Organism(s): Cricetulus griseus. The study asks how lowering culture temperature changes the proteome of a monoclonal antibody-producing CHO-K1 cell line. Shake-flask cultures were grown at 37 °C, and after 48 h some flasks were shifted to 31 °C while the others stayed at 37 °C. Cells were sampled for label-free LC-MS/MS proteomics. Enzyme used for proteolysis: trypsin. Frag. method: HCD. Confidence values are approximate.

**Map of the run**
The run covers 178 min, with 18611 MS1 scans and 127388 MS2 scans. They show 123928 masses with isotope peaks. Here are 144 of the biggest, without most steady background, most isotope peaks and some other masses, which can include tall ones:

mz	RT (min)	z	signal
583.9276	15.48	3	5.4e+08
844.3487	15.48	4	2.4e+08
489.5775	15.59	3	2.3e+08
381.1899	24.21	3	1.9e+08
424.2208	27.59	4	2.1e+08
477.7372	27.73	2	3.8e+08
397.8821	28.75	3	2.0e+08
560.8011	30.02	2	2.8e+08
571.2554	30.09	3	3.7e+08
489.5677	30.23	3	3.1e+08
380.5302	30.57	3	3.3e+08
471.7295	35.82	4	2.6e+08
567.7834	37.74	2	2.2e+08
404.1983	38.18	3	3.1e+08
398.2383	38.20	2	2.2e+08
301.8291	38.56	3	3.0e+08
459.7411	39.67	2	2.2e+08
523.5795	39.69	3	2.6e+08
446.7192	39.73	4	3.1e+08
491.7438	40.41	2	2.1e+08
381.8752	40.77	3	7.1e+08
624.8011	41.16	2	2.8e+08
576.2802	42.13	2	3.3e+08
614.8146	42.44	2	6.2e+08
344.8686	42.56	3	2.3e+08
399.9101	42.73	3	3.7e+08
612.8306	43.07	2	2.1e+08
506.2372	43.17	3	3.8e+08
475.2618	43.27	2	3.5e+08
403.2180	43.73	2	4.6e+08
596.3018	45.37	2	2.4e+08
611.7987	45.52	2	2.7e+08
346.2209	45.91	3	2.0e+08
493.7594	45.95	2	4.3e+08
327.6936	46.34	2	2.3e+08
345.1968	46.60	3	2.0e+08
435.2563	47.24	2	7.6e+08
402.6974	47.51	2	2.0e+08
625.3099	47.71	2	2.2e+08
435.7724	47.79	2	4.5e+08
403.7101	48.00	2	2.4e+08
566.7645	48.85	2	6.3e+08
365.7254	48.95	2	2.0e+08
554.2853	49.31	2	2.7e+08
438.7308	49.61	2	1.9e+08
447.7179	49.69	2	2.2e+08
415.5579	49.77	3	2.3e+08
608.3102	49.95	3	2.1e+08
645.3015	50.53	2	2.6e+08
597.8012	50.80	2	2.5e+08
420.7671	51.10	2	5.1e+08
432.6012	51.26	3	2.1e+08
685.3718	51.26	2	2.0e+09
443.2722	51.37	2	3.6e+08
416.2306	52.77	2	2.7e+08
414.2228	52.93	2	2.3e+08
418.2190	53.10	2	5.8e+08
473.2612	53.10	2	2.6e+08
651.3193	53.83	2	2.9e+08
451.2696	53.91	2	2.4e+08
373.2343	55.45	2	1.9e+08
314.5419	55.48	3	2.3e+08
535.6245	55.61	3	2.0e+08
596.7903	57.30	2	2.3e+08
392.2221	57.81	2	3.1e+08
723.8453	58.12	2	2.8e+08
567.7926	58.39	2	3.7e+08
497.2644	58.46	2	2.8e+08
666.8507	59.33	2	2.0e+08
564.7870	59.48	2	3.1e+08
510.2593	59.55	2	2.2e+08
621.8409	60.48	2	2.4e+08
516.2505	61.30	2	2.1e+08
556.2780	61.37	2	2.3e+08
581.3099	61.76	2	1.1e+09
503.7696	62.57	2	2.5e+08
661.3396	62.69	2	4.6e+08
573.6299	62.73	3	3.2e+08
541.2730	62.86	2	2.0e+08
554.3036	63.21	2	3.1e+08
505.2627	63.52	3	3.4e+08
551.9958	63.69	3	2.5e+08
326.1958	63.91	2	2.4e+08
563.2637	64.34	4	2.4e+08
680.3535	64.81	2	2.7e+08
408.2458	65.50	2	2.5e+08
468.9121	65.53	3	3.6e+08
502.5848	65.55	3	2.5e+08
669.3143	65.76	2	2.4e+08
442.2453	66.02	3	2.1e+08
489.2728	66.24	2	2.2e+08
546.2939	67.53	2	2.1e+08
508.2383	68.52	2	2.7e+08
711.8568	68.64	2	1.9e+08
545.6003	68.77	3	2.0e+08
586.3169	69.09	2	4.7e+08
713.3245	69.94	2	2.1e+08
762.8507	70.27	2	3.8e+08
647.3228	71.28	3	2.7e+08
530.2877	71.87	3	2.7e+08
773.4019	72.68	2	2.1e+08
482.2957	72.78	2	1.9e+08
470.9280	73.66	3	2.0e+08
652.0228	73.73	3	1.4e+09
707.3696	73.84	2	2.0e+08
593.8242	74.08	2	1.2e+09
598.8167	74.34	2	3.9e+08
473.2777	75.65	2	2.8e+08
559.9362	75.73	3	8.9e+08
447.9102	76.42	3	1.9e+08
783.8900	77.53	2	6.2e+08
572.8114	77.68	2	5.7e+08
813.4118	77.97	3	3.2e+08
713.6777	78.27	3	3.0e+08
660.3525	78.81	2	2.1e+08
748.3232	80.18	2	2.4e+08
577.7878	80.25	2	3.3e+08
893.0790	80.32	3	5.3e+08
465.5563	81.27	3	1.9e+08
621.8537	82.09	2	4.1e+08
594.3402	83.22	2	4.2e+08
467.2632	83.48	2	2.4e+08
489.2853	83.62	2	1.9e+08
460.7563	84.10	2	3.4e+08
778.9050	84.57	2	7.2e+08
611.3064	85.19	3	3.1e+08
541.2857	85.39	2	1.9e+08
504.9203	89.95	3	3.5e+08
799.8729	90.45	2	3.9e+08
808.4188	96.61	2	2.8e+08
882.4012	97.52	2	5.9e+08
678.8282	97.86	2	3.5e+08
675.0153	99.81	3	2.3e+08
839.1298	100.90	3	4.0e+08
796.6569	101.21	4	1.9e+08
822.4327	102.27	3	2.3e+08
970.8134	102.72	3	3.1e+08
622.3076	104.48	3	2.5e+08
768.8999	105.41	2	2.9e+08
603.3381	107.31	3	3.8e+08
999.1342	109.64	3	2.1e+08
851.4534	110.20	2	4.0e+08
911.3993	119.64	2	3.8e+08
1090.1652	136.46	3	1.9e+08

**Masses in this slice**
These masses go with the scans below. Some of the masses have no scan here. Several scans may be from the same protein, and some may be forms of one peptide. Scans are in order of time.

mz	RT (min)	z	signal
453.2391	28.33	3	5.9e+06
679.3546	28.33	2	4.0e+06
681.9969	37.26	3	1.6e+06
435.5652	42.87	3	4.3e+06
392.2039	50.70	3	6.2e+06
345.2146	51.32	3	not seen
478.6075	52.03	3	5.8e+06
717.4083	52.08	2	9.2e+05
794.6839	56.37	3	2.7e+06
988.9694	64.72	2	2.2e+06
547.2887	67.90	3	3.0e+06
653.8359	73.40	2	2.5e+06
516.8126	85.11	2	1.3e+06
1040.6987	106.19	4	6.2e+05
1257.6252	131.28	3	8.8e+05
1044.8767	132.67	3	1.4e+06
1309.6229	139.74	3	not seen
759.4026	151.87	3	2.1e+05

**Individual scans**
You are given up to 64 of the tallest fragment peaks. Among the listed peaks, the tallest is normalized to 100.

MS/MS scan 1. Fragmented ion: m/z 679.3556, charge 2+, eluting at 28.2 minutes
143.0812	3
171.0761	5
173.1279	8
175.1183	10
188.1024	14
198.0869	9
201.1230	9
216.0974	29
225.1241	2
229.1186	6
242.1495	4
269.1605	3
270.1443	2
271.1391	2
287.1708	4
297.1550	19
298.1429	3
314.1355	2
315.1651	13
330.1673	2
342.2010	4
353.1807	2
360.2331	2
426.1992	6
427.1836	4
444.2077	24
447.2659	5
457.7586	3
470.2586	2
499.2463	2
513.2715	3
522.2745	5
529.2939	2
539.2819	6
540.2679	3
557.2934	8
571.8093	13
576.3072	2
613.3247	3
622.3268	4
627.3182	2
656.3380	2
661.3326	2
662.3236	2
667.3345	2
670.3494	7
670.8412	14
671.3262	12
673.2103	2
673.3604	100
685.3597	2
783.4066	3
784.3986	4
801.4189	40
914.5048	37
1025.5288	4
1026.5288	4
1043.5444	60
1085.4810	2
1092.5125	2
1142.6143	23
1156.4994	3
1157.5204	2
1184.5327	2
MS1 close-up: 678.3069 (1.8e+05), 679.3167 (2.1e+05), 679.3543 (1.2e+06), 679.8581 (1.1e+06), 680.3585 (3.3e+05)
Leading candidate: NTVELQPESGKR (very strong)
Source protein: Protein phosphatase 1G (Ppm1g, A0A8C2ME51)
Fragment assignments: y1+ +R (175.1183); y3+ +GK (360.2331); y4+ +S (447.2659); y5+ +E (576.3072); y6+ +P (673.3604); y7+ +Q (801.4189); y8+ +L (914.5048); y8++ (457.7586); y9+ +E (1043.5444); y9++ (522.2745); y10+ +V (1142.6143); y10++ (571.8093); b2+ +NT (216.0974); b3+ +V (315.1651); b4+ +E (444.2077); b5+ +L (557.2934); y6-NH3+ (656.3380); y7-H2O+ (783.4066); y7-NH3+ (784.3986); y9-H2O+ (1025.5288); y9-H2O++ (513.2715); y11-H2O++ (613.3247); b2-H2O+ (198.0869); b3-H2O+ (297.1550); b4-H2O+ (426.1992); b4-NH3+ (427.1836); b5-H2O+ (539.2819); b5-NH3+ (540.2679); b6-H2O+ (667.3345); a2+ (188.1024); a3+ (287.1708); a5+ (529.2939); p-H2O++ (670.3494); p-NH3++ (670.8412); internal TV-CO (173.1279); internal TV (201.1230); internal VE (229.1186); internal LQ (242.1495); internal PES (314.1355); internal TVE (330.1673); internal VEL (342.2010); internal VELQ (470.2586); internal PESGK (499.2463); y9-H2O+ M+1 (1026.5288)

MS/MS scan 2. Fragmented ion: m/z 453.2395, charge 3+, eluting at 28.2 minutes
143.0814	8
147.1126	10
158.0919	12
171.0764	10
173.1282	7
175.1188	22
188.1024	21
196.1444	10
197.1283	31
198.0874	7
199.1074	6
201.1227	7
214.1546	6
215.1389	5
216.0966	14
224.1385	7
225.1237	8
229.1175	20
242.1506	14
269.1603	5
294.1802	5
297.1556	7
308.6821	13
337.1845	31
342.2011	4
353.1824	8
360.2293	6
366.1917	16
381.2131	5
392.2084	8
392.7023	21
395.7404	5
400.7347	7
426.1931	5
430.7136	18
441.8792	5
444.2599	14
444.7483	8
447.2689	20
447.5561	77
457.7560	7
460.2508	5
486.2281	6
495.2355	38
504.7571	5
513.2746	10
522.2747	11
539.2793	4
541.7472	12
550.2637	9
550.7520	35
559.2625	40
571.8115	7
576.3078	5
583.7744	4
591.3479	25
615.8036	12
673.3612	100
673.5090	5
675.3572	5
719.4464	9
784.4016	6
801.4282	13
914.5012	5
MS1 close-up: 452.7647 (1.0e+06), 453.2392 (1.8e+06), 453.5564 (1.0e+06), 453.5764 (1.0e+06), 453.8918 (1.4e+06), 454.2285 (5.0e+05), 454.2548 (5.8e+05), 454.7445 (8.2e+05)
Same neutral mass as scan 1, at another charge and at about the same time. Recurring here: that scan's y4+, y5+, y6+, y7+, y8+, y8++, y9++ and y10++.
Leading candidate: NTVELQPESGKR (very strong)
Source protein: Protein phosphatase 1G (Ppm1g, A0A8C2ME51)
Fragment assignments: y1+ +R (175.1188); y3+ +GK (360.2293); y4+ +S (447.2689); y4++ (224.1385); y5+ +E (576.3078); y6+ +P (673.3612); y6++ (337.1845); y7+ +Q (801.4282); y8+ +L (914.5012); y8++ (457.7560); y9++ +E (522.2747); y10++ +V (571.8115); b2+ +NT (216.0966); y1-NH3+ (158.0919); y7-NH3+ (784.4016); y7-H2O++ (392.2084); y7-NH3++ (392.7023); y9-H2O++ (513.2746); b2-H2O+ (198.0874); b3-H2O+ (297.1556); b4-H2O+ (426.1931); b5-H2O+ (539.2793); a2+ (188.1024); p-NH3+++ (447.5561); internal TV-CO (173.1282); internal TV (201.1227); internal LQ-CO (214.1546); internal VE (229.1175); internal LQ (242.1506); internal VEL (342.2011)

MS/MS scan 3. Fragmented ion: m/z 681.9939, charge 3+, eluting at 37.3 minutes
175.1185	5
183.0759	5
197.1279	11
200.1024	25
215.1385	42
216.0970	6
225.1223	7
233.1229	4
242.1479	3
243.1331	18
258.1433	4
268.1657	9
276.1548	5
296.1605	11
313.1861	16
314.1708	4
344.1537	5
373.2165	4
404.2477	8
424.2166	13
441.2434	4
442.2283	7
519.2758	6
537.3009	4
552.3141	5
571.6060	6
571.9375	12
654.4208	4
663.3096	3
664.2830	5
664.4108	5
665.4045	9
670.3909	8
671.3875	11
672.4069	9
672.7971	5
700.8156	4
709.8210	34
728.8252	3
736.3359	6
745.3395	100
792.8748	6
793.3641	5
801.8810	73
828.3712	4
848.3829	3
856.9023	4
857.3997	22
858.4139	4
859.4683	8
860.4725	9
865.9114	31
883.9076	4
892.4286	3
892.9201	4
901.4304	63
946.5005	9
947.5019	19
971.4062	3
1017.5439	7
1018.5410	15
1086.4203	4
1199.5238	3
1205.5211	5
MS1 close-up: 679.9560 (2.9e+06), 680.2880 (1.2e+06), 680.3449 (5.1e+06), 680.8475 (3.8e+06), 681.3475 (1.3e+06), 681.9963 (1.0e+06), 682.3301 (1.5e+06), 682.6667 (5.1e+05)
Leading candidate: ELAQIAGRPTEDEDDKEK (very strong)
Source protein: Protein phosphatase 1G (Ppm1g, A0A8C2ME51)
Fragment assignments: y2+ +EK (276.1548); y3+ +K (404.2477); y4+ +D (519.2758); y10+ (1205.5211); y12++ +GR (709.8210); y13++ +A (745.3395); y14++ +I (801.8810); y15++ +Q (865.9114); y16++ +A (901.4304); b2+ +EL (243.1331); b3+ +A (314.1708); b4+ +Q (442.2283); y2-H2O+ (258.1433); y11-NH3++ (672.7971); y12-H2O++ (700.8156); y13-H2O++ (736.3359); y14-H2O++ (792.8748); y14-NH3++ (793.3641); y15-H2O++ (856.9023); y15-NH3++ (857.3997); y16-H2O++ (892.4286); y16-NH3++ (892.9201); b2-H2O+ (225.1223); b3-H2O+ (296.1605); b4-H2O+ (424.2166); b5-H2O+ (537.3009); a2+ (215.1385); internal AQ (200.1024); internal QI (242.1479); internal LAQ (313.1861)

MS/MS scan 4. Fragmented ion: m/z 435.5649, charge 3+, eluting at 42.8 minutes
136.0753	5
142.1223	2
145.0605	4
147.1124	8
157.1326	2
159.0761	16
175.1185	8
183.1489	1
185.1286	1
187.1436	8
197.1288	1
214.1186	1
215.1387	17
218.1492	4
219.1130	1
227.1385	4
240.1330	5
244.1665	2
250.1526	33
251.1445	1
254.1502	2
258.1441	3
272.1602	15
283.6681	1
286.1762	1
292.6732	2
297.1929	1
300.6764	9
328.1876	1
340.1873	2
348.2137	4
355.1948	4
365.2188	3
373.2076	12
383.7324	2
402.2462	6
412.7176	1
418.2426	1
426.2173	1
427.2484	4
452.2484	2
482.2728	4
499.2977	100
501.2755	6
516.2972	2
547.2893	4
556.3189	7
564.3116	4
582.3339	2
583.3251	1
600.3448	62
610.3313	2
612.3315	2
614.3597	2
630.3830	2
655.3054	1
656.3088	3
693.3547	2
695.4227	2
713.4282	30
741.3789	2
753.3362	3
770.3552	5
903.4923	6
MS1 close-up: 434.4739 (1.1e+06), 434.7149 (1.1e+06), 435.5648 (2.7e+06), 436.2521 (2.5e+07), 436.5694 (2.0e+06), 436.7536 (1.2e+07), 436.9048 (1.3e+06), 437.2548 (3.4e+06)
Leading candidate: GSEKPLEQAFAK (strong)
Source protein: Phosphatidylinositol-3-phosphatase SAC1 (Sacm1l, A0A8C2LW02)
Fragment assignments: y1+ +K (147.1124); y2+ +A (218.1492); y3+ +F (365.2188); y5+ +QA (564.3116); y6+ +E (693.3547); y8+ +PL (903.4923); y8++ (452.2484); y9++ +K (516.2972); b2+ +GS (145.0605); b6+ (612.3315); b7+ +E (741.3789); y4-H2O+ (418.2426); y5-NH3+ (547.2893); b8-H2O++ (426.2173)

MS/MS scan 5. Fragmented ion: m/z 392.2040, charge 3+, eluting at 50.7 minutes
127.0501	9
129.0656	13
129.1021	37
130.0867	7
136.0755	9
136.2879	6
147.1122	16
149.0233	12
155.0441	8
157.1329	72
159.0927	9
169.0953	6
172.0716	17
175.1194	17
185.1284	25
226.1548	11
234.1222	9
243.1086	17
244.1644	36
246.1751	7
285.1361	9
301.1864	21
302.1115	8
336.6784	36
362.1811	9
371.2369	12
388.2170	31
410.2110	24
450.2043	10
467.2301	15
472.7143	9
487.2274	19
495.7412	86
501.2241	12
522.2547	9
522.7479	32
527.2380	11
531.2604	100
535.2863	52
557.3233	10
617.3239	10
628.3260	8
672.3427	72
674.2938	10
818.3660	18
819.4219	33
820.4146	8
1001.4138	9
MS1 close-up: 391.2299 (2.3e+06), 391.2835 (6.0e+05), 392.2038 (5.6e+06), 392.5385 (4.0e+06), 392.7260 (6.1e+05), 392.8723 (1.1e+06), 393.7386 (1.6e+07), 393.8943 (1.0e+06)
Leading candidate: LAGNFHFSGPK (moderate)
Fragment assignments: y1+ +K (147.1122); y2+ +P (244.1644); y3+ +G (301.1864); y4+ +S (388.2170); y5+ +F (535.2863); y6+ +H (672.3427); y6++ (336.6784); y7+ +F (819.4219); y7++ (410.2110); y8++ +N (467.2301); y9++ +G (495.7412); y10++ +A (531.2604); b2+ +LA (185.1284); y1-H2O+ (129.1021); y1-NH3+ (130.0867); y2-H2O+ (226.1548); y9-NH3++ (487.2274); y10-H2O++ (522.2547); y10-NH3++ (522.7479); a2+ (157.1329); internal AG (129.0656); internal GN (172.0716); internal AGN (243.1086); internal FH (285.1361)

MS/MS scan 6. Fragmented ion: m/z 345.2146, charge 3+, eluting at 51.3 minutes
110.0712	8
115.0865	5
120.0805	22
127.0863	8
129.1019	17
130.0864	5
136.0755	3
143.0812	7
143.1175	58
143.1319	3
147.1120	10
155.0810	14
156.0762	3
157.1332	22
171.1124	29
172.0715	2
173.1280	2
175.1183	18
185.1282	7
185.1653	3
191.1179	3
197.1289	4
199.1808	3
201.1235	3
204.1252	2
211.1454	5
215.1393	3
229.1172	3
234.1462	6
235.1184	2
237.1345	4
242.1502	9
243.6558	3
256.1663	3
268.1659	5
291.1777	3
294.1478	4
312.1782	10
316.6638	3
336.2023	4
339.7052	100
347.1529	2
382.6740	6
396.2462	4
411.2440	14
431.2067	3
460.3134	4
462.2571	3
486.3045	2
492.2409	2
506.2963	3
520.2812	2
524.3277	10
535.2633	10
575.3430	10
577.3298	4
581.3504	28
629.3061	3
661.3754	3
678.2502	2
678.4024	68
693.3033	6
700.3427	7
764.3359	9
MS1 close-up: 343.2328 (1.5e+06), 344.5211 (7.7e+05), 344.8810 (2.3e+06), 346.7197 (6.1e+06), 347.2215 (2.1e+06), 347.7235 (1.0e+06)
Leading candidate: not identified

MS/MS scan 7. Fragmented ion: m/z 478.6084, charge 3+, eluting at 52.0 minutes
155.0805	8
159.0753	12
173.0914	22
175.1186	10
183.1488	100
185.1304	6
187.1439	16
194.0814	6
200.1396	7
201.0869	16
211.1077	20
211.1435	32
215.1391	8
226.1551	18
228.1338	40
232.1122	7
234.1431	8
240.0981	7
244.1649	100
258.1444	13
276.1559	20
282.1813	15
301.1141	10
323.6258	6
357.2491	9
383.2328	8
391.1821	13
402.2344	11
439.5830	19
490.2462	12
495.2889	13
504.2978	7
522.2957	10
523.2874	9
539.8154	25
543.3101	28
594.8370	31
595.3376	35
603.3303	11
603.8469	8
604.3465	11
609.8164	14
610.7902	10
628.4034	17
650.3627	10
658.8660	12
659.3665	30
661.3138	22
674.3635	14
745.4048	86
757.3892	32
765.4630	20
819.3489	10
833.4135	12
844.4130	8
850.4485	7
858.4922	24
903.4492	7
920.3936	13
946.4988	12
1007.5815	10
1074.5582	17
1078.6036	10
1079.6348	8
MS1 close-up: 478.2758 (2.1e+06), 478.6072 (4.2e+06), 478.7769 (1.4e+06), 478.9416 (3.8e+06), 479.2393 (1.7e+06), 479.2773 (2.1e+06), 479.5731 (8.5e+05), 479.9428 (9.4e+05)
Leading candidate: VQQAELHTGILPK (very strong)
Source protein: Acetyl-CoA carboxylase 1 (Acaca, A0A8C2N3F7)
Fragment assignments: y2+ +PK (244.1649); y3+ +L (357.2491); y6+ +TGI (628.4034); y7+ +H (765.4630); y7++ (383.2328); y9+ +EL (1007.5815); y9++ (504.2978); y10++ +A (539.8154); y11++ +Q (603.8469); b2+ +VQ (228.1338); y2-H2O+ (226.1551); y9-H2O++ (495.2889); y11-H2O++ (594.8370); y11-NH3++ (595.3376); y12-H2O++ (658.8660); y12-NH3++ (659.3665); b2-NH3+ (211.1077); a2+ (200.1396); y11++ M+1 (604.3465)

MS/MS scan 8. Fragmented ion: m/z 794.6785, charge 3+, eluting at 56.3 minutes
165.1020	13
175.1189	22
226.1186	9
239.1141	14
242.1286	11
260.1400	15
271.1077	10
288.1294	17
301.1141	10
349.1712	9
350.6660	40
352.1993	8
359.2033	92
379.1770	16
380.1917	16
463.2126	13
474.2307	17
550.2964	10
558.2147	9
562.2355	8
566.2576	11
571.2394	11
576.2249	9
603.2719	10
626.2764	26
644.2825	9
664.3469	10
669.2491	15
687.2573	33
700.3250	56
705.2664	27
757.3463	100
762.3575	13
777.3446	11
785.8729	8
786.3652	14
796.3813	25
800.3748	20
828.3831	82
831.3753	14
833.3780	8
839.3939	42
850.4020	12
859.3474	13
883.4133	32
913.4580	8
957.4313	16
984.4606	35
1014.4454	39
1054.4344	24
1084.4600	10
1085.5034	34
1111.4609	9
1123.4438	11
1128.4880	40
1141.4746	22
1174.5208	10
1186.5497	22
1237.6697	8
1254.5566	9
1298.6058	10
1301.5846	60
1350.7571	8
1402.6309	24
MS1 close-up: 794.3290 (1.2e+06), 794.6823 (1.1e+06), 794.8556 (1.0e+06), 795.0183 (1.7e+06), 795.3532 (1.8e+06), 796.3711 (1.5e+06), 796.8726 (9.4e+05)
Leading candidate: SGTGTGDEPGPQGLNGEAGPEDPSR (strong)
Source protein: Protein phosphatase 1G (Ppm1g, A0A8C2ME51)
Fragment assignments: y1+ +R (175.1189); y3+ +PS (359.2033); y4+ +D (474.2307); y5+ +E (603.2719); y6+ +P (700.3250); y6++ (350.6660); y7+ +G (757.3463); y7++ (379.1770); y8+ +A (828.3831); y9+ +E (957.4313); y10+ +G (1014.4454); y11+ +N (1128.4880); y13+ +GL (1298.6058); y15++ +PQ (762.3575); y17++ +PG (839.3939); b7+ (576.2249); b8+ +E (705.2664); b10+ +PG (859.3474); b12+ +PQ (1084.4600); b13+ +G (1141.4746); b14+ +L (1254.5566); y11-NH3+ (1111.4609); b7-H2O+ (558.2147); b8-H2O+ (687.2573); internal PQ (226.1186); internal NGE (301.1141); internal PGPQ (380.1917); internal PGPQGL (550.2964)
Probably mixed in: WTDTTTSGIYNSDK, 2+, precursor 794.86. Ions: y3+ (349.1712); y4+ (463.2126); y5+ (626.2764); y7+ (796.3813); y8+ (883.4133); y9+ (984.4606); y10+ (1085.5034); y11+ (1186.5497); y12+ (1301.5846); y13+ (1402.6309)

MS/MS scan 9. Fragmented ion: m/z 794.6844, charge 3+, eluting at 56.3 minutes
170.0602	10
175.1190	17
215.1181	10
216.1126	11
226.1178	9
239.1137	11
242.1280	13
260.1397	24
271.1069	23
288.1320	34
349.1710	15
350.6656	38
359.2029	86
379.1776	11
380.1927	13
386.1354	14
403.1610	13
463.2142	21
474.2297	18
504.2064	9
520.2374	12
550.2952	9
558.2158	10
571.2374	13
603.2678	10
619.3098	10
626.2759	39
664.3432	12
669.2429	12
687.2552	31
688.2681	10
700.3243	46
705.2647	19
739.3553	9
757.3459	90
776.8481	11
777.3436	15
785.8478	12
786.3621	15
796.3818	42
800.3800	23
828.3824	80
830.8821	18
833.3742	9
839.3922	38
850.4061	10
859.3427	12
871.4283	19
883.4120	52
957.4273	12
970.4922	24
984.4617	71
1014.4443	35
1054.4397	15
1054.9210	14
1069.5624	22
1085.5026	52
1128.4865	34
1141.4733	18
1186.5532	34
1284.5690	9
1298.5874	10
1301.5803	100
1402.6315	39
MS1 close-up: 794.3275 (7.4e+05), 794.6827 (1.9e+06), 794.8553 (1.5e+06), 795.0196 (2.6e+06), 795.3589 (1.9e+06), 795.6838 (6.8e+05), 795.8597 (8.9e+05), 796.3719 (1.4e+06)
The same precursor as scan 8 and at about the same time. Recurring here: scan 8's y7+, y7++, y8+, y9+, y10+, y11+, y13+ and y17++.
Leading candidate: SGTGTGDEPGPQGLNGEAGPEDPSR (very strong)
Source protein: Protein phosphatase 1G (Ppm1g, A0A8C2ME51)
Fragment assignments: y1+ +R (175.1190); y3+ +PS (359.2029); y4+ +D (474.2297); y5+ +E (603.2678); y6+ +P (700.3243); y6++ (350.6656); y7+ +G (757.3459); y7++ (379.1776); y8+ +A (828.3824); y9+ +E (957.4273); y10+ +G (1014.4443); y11+ +N (1128.4865); y13+ +GL (1298.5874); y17++ (839.3922); b8+ (705.2647); b10+ +PG (859.3427); b13+ +PQG (1141.4733); y17-NH3++ (830.8821); b7-H2O+ (558.2158); b8-H2O+ (687.2552); internal PQ (226.1178); internal PGPQ (380.1927); internal PGPQGL (550.2952)
Probably mixed in: WTDTTTSGIYNSDK, 2+, precursor 794.86. Ions: b2+ (288.1320); y3+ (349.1710); b3+ (403.1610); y4+ (463.2142); b4+ (504.2064); y5+ (626.2759); y6+ (739.3553); y7+ (796.3818); y8+ (883.4120); y9+ (984.4617); y10+ (1085.5026); y11+ (1186.5532); y12+ (1301.5803); y13+ (1402.6315)

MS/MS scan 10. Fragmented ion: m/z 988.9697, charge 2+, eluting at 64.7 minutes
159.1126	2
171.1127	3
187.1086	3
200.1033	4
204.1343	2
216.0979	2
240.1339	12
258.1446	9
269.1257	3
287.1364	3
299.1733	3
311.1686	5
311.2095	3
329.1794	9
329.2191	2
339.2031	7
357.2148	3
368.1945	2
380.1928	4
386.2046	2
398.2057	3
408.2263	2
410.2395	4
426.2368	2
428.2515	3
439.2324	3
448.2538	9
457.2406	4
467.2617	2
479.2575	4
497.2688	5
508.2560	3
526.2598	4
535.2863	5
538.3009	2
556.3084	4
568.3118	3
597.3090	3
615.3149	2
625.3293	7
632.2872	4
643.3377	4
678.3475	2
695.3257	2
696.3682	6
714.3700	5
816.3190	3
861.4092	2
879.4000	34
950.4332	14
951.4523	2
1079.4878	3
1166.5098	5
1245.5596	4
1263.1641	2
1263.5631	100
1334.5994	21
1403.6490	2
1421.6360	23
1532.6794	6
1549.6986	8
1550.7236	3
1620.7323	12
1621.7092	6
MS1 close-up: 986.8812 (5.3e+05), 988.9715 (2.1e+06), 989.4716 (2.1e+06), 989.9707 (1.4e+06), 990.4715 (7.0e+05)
Leading candidate: VASVAQSAPSEAPSC[Carbamidomethyl]SPFGK (very strong)
Source protein: 55 kDa erythrocyte membrane protein (Mpp1, G3HV90)
Fragment assignments: y2+ +GK (204.1343); y4+ +PF (448.2538); y5+ +S (535.2863); y6+ +C[Carbamidomethyl] (695.3257); y8+ +PS (879.4000); y9+ +A (950.4332); y10+ +E (1079.4878); y11+ +S (1166.5098); y12+ +P (1263.5631); y12++ (632.2872); y13+ +A (1334.5994); y14+ +S (1421.6360); y15+ +Q (1549.6986); y16+ +A (1620.7323); b2+ +VA (171.1127); b3+ +S (258.1446); b4+ +V (357.2148); b5+ +A (428.2515); b6+ +Q (556.3084); b7+ +S (643.3377); b8+ +A (714.3700); y2-NH3+ (187.1086); y12-H2O+ (1245.5596); y14-H2O+ (1403.6490); y15-NH3+ (1532.6794); b3-H2O+ (240.1339); b4-H2O+ (339.2031); b5-H2O+ (410.2395); b6-H2O+ (538.3009); b7-H2O+ (625.3293); b8-H2O+ (696.3682); a4+ (329.2191); internal AQ (200.1033); internal QS (216.0979); internal AQS-H2O (269.1257); internal AQS (287.1364); internal VAQ (299.1733); internal ASVA (329.1794); internal SVAQ (386.2046)

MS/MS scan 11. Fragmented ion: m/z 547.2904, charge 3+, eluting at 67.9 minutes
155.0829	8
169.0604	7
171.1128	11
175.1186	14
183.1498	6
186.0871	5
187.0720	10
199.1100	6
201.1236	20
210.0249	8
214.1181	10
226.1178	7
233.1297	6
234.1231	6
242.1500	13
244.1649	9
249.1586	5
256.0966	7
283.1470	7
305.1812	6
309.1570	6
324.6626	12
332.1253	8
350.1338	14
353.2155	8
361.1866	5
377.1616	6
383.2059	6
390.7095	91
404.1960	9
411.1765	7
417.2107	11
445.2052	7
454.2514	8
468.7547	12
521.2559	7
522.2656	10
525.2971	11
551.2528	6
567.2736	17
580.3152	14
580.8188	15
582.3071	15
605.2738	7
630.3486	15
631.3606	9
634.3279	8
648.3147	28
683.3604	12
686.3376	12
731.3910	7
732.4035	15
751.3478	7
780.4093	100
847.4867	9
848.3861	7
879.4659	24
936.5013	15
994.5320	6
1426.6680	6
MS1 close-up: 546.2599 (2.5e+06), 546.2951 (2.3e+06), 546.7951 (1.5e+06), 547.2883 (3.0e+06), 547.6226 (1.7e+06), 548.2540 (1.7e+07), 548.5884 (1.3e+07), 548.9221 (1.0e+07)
Leading candidate: EGYLQIGVPTQAAHR (very strong)
Source protein: Liver carboxylesterase 1-like protein (H671_3g9583, A0A061IFE2)
Fragment assignments: y1+ +R (175.1186); y4+ +AAH (454.2514); y5+ +Q (582.3071); y6+ +T (683.3604); y7+ +P (780.4093); y7++ (390.7095); y9+ +GV (936.5013); y9++ (468.7547); y10++ +I (525.2971); b2+ +EG (187.0720); b3+ +Y (350.1338); y5-NH3++ (283.1470); y11-H2O++ (580.3152); y11-NH3++ (580.8188); b2-H2O+ (169.0604); b3-H2O+ (332.1253); b4-H2O+ (445.2052); internal IG (171.1128); internal LQ (242.1500)

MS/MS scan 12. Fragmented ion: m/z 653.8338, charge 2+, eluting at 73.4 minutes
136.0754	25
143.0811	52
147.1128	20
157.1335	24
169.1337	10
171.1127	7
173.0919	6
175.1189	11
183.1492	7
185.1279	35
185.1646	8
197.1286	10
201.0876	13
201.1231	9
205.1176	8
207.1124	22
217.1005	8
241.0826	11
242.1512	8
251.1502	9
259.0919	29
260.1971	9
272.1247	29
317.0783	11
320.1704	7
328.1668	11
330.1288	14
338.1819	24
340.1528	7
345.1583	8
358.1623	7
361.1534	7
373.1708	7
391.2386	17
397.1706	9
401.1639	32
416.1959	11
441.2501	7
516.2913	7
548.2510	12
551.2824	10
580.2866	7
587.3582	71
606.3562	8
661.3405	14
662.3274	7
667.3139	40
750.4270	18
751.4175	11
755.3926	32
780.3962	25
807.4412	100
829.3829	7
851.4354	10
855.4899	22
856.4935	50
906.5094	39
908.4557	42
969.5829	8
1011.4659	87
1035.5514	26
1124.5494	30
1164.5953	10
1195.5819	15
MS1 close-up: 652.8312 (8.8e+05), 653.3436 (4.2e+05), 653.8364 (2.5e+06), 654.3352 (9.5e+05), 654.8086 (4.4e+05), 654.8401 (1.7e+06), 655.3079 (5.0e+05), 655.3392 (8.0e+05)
Leading candidate: AAEEVGYPVMIK (very strong)
Source protein: Acetyl-CoA carboxylase 1 (Acaca, A0A8C2N3F7)
Fragment assignments: y1+ +K (147.1128); y2+ +I (260.1971); y3+ +M (391.2386); y5+ +PV (587.3582); y6+ +Y (750.4270); y7+ +G (807.4412); y8+ +V (906.5094); y9+ +E (1035.5514); y10+ +E (1164.5953); b2+ +AA (143.0811); b3+ +E (272.1247); b4+ +E (401.1639); a4+ (373.1708); internal PVM (328.1668); internal AEE (330.1288); internal EEV-H2O (340.1528); internal EEV (358.1623); internal PVMI (441.2501); immonium Y (136.0754)

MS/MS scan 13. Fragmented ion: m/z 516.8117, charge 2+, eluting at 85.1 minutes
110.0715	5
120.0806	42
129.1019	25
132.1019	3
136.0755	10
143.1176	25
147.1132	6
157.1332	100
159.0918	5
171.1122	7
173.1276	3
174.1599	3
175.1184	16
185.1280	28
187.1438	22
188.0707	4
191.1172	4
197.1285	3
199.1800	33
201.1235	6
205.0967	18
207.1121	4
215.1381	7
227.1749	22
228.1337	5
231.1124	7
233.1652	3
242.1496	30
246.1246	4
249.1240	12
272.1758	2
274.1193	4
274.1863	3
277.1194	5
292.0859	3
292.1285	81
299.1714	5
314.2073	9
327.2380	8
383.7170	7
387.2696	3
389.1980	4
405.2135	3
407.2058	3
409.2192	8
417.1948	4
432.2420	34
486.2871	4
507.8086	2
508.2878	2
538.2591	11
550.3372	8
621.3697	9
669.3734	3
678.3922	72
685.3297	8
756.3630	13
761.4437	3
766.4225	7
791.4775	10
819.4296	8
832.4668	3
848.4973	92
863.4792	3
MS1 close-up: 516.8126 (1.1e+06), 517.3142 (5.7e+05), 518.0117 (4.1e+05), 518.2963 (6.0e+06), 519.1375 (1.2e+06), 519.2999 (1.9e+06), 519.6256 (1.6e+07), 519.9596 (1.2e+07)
Leading candidate: AIGIGAYLVR (moderate) or ALGIGAYLVR (very weak)
The sequence fits with Ile and with Leu.
Source protein: Acetyl-CoA carboxylase 1 (Acaca, A0A8C2N3F7)
Fragment assignments, taking the likeliest candidate: y1+ +R (175.1184); y2+ +V (274.1863); y3+ +L (387.2696); y4+ +Y (550.3372); y5+ +A (621.3697); y6+ +G (678.3922); y7+ +I (791.4775); y8+ +G (848.4973); b2+ +AI (185.1280); b3+ +G (242.1496); a2+ (157.1332); p-H2O++ (507.8086); internal IG-CO (143.1176); internal IG (171.1122); internal GIG (228.1337); internal GAY (292.1285); internal GIGA (299.1714); internal IGAY (405.2135); immonium Y (136.0755)

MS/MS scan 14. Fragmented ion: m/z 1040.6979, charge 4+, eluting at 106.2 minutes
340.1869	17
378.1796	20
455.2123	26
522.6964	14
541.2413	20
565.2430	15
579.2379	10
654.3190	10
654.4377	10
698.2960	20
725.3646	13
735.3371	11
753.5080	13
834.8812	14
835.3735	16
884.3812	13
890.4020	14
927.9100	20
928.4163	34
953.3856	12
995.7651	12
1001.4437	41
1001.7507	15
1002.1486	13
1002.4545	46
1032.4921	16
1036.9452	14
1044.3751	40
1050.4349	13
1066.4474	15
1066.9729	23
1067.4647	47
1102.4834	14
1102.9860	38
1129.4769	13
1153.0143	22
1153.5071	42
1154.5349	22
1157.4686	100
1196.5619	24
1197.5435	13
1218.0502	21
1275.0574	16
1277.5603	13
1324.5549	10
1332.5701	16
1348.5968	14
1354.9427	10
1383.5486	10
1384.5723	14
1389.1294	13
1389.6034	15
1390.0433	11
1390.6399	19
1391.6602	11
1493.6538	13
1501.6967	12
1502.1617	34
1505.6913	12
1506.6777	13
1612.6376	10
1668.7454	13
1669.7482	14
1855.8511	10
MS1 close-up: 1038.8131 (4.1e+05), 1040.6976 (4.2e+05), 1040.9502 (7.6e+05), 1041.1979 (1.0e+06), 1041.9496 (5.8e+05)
Leading candidate: VSMEDAHNC[Carbamidomethyl]IPELDN[Deamidated]ETAMFSVYDGHGGEEVALYC[Carbamidomethyl]AK (moderate) or VSMEDAHNC[Carbamidomethyl]IPELDNETAMFSVYDGHGGEEVALYC[Carbamidomethyl]AK as its M+1 isotope (very weak)
Either deamidation, or the instrument picked a heavier isotope.
Source protein: Protein phosphatase 1G (Ppm1g, A0A8C2ME51)
Fragment assignments, taking the likeliest candidate: y3+ +C[Carbamidomethyl]AK (378.1796); y4+ +Y (541.2413); y5+ +L (654.3190); y6+ +A (725.3646); y11+ (1196.5619); y13+ +GH (1390.6399); y14+ +D (1505.6913); y15+ +Y (1668.7454); y15++ (834.8812); y17++ +SV (927.9100); y18++ +F (1001.4437); y19++ +M (1066.9729); y20++ +A (1102.4834); y20+++ (735.3371); y21++ +T (1153.0143); y23++ +N[Deamidated]E (1275.0574); y24++ +D (1332.5701); y25++ +L (1389.1294); y27++ +PE (1502.1617); b9+ (1044.3751); b9++ (522.6964); b10+ +I (1157.4686); b10++ (579.2379); b12+ +PE (1383.5486); y27-NH3++ (1493.6538); a10+ (1129.4769); internal IPE (340.1869); internal PELD (455.2123); y17++ M+1 (928.4163); y21++ M+1 (1153.5071); y15+ M+1 (1669.7482)

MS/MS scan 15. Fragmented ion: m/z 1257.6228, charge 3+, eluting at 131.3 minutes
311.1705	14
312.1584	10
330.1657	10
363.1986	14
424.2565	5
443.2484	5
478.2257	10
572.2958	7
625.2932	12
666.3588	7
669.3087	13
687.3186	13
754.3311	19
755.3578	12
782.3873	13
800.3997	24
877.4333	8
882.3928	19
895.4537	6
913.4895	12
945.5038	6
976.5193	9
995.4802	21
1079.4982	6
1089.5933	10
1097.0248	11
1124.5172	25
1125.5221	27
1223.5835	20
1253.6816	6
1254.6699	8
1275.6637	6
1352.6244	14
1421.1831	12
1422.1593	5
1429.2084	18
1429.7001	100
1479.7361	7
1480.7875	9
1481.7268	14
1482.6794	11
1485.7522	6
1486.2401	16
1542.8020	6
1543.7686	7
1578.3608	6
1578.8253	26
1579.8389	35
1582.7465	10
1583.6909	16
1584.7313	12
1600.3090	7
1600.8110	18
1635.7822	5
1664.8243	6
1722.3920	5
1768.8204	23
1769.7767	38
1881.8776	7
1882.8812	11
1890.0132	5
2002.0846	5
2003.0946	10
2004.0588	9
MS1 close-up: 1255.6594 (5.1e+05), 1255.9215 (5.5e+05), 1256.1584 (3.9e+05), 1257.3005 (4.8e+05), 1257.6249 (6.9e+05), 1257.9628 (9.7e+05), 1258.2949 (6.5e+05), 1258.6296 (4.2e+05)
Leading candidate: LSELEDLLPSRPEVPN[Deamidated]VIGETEEVELQEFDSTR (weak)
Source protein: DnaJ homolog subfamily A member 2 (Dnaja2, A0A8C2MJR1), if the peptide is right
Fragment assignments: y3+ +STR (363.1986); y4+ +D (478.2257); y5+ +F (625.2932); y6+ +E (754.3311); y7+ +Q (882.3928); y8+ +L (995.4802); y9+ +E (1124.5172); y10+ +V (1223.5835); y11+ +E (1352.6244); y13+ +TE (1582.7465); y15+ +GE (1768.8204); y16+ +I (1881.8776); y19++ +PN[Deamidated]V (1097.0248); y25++ (1429.7001); y26++ +L (1486.2401); y27++ +L (1542.8020); y28++ +D (1600.3090); y29++ +E (1664.8243); b3+ +LSE (330.1657); b4+ +L (443.2484); b5+ +E (572.2958); b6+ +D (687.3186); b7+ +L (800.3997); b8+ +L (913.4895); b11+ +PSR (1253.6816); b14+ +PEV (1578.8253); b17+ +PN[Deamidated]V (1890.0132); b17++ (945.5038); b18+ +I (2003.0946); y25-NH3++ (1421.1831); b3-H2O+ (312.1584); b6-H2O+ (669.3087); b7-H2O+ (782.3873); internal PSRPEV (666.3588); y9+ M+1 (1125.5221); b14+ M+1 (1579.8389); y28++ M+1 (1600.8110); y16+ M+1 (1882.8812)

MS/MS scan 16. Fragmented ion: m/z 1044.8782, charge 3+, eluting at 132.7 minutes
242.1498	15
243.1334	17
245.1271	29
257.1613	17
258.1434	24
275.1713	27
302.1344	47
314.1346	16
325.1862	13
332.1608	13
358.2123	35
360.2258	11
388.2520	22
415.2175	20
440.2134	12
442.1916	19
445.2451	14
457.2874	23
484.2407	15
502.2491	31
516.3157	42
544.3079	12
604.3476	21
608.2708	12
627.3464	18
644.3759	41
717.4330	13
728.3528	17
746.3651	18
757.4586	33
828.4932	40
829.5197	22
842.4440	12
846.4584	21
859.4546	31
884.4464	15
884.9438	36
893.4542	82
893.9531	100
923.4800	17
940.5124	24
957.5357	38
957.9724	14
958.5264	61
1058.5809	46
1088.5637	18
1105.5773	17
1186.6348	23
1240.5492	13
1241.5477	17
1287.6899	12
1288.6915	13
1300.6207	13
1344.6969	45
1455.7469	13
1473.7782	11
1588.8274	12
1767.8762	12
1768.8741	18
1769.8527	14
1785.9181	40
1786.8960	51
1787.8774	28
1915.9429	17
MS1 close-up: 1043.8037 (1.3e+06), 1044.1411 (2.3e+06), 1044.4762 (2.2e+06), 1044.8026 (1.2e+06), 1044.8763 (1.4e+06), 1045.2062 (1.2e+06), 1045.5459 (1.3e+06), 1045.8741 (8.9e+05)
Leading candidate: TAELSPFIVFIEPTDQGTQTEALQQLQK (strong)
Source protein: 55 kDa erythrocyte membrane protein (Mpp1, G3HV90)
Fragment assignments: y2+ +QK (275.1713); y3+ +L (388.2520); y4+ +Q (516.3157); y5+ +Q (644.3759); y6+ +L (757.4586); y7+ +A (828.4932); y8+ +E (957.5357); y9+ +T (1058.5809); y10+ +Q (1186.6348); y11+ +T (1287.6899); y12+ +G (1344.6969); y16+ (1785.9181); y16++ (893.4542); y17++ +E (957.9724); b3+ +TAE (302.1344); b4+ +L (415.2175); b5+ +S (502.2491); b7+ +PF (746.3651); b8+ +I (859.4546); b9+ +V (958.5264); b10+ +F (1105.5773); y2-H2O+ (257.1613); y2-NH3+ (258.1434); y5-NH3+ (627.3464); y13-NH3+ (1455.7469); y16-H2O+ (1767.8762); y16-NH3+ (1768.8741); y16-H2O++ (884.4464); y16-NH3++ (884.9438); b5-H2O+ (484.2407); b7-H2O+ (728.3528); b9-H2O+ (940.5124); internal LQ (242.1498); internal EL (243.1334); internal PF (245.1271); internal PTD (314.1346); internal SPF (332.1608); internal PFI (358.2123); internal FIV (360.2258); internal PTDQ (442.1916); internal LSPF (445.2451); internal PFIVF (604.3476); internal PFIVFI (717.4330); y16++ M+1 (893.9531); y11+ M+1 (1288.6915)

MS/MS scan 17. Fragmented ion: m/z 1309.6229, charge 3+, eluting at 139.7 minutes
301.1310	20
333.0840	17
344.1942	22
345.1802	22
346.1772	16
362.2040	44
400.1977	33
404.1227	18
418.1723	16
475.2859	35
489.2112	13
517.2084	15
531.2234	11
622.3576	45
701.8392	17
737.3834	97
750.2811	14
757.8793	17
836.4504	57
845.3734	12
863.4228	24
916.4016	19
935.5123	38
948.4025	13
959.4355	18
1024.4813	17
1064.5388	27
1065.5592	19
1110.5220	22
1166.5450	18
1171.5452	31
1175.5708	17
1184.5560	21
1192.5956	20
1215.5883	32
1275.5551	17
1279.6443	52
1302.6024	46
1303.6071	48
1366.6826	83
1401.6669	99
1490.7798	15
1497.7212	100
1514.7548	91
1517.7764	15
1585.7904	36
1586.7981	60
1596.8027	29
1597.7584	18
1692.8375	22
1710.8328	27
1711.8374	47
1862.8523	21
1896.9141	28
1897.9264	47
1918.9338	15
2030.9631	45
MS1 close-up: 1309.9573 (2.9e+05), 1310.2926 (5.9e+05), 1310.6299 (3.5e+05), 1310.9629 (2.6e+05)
Leading candidate: VLTLTDDHEFMVIAC[Carbamidomethyl]DGIWNVMSSQEVVDFIQSK (very strong)
Source protein: Protein phosphatase 1G (Ppm1g, A0A8C2ME51)
Fragment assignments: y3+ +QSK (362.2040); y4+ +I (475.2859); y5+ +F (622.3576); y6+ +D (737.3834); y7+ +V (836.4504); y8+ +V (935.5123); y11+ +SQE (1279.6443); y12+ +S (1366.6826); y13+ +M (1497.7212); y14+ +V (1596.8027); y15+ +N (1710.8328); y16+ +W (1896.9141); b9+ (1024.4813); b10+ +F (1171.5452); b11+ +M (1302.6024); b12+ +V (1401.6669); b13+ +I (1514.7548); b13++ (757.8793); b14+ +A (1585.7904); b17++ +C[Carbamidomethyl]DG (959.4355); b18+ +I (2030.9631); b21++ +WNV (1215.5883); y3-H2O+ (344.1942); y3-NH3+ (345.1802); y15-H2O+ (1692.8375); p-H2O+++ (1303.6071); internal WN (301.1310); internal C[Carbamidomethyl]DG (333.0840); internal WNV (400.1977); internal AC[Carbamidomethyl]DG (404.1227); b14+ M+1 (1586.7981); y15+ M+1 (1711.8374); y16+ M+1 (1897.9264)

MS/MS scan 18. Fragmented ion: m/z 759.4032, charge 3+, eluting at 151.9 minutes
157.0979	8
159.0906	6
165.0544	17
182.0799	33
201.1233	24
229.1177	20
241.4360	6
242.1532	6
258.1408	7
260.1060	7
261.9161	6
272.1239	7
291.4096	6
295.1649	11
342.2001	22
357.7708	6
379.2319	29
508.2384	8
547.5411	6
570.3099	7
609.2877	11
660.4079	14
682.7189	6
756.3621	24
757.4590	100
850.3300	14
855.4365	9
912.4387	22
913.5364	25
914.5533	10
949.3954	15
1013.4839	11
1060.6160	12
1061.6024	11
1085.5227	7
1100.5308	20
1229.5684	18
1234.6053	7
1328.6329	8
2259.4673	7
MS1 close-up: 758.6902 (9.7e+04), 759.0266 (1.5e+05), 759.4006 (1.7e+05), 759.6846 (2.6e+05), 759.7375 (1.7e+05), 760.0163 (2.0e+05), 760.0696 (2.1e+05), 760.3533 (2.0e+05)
Leading candidate: DLLLDLMGDVMFGVPSVIVSR (strong)
Source protein: Liver carboxylesterase 1-like protein (H671_3g9583, A0A061IFE2)
Fragment assignments: y6+ (660.4079); y7+ +P (757.4590); y7++ (379.2319); y9+ +GV (913.5364); y10+ +F (1060.6160); b2+ +DL (229.1177); b3+ +L (342.2001); b5+ +LD (570.3099); a2+ (201.1233); internal GV (157.0979); internal GDV (272.1239)

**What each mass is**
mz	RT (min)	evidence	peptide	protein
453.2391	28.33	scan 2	NTVELQPESGKR	Ppm1g
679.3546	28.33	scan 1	NTVELQPESGKR	Ppm1g
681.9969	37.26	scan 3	ELAQIAGRPTEDEDDKEK	Ppm1g
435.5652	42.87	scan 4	GSEKPLEQAFAK	Sacm1l
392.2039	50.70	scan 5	LAGNFHFSGPK (uncertain)	-
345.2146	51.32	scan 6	no label	-
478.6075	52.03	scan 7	VQQAELHTGILPK	Acaca
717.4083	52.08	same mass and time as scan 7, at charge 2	VQQAELHTGILPK	Acaca
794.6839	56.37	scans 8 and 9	SGTGTGDEPGPQGLNGEAGPEDPSR	Ppm1g
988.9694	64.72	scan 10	VASVAQSAPSEAPSC[Carbamidomethyl]SPFGK	Mpp1
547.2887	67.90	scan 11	EGYLQIGVPTQAAHR	Liver carboxylesterase 1-like protein (A0A061IFE2)
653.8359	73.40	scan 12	AAEEVGYPVMIK	Acaca
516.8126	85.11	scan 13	AIGIGAYLVR (I or L uncertain)	Acaca
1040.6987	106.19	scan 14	VSMEDAHNC[Carbamidomethyl]IPELDN[Deamidated]ETAMFSVYDGHGGEEVALYC[Carbamidomethyl]AK (uncertain)	Ppm1g
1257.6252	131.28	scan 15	LSELEDLLPSRPEVPN[Deamidated]VIGETEEVELQEFDSTR (uncertain)	Dnaja2, if the peptide is right
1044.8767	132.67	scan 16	TAELSPFIVFIEPTDQGTQTEALQQLQK	Mpp1
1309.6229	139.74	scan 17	VLTLTDDHEFMVIAC[Carbamidomethyl]DGIWNVMSSQEVVDFIQSK	Ppm1g
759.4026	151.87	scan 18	DLLLDLMGDVMFGVPSVIVSR	Liver carboxylesterase 1-like protein (A0A061IFE2)

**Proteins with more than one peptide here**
- Scans 1, 2, 3, 8, 9, 14 and 17: 5 peptides of Protein phosphatase 1G (Ppm1g, A0A8C2ME51). These scans cover residues 37-73, 113-130, 173-197, 431-464 and 514-525 of its 550 residues.
- Scans 7, 12 and 13: 3 peptides of Acetyl-CoA carboxylase 1 (Acaca, A0A8C2N3F7). These scans cover residues 338-349, 864-876 and 1862-1871 of its 2384 residues.
- Scans 10 and 16: 2 peptides of 55 kDa erythrocyte membrane protein (Mpp1, G3HV90). These scans cover residues 228-247 and 390-417 of its 466 residues.
- Scans 11 and 18: 2 peptides of Liver carboxylesterase 1-like protein (H671_3g9583, A0A061IFE2). These scans cover residues 413-433 and 522-536 of its 882 residues.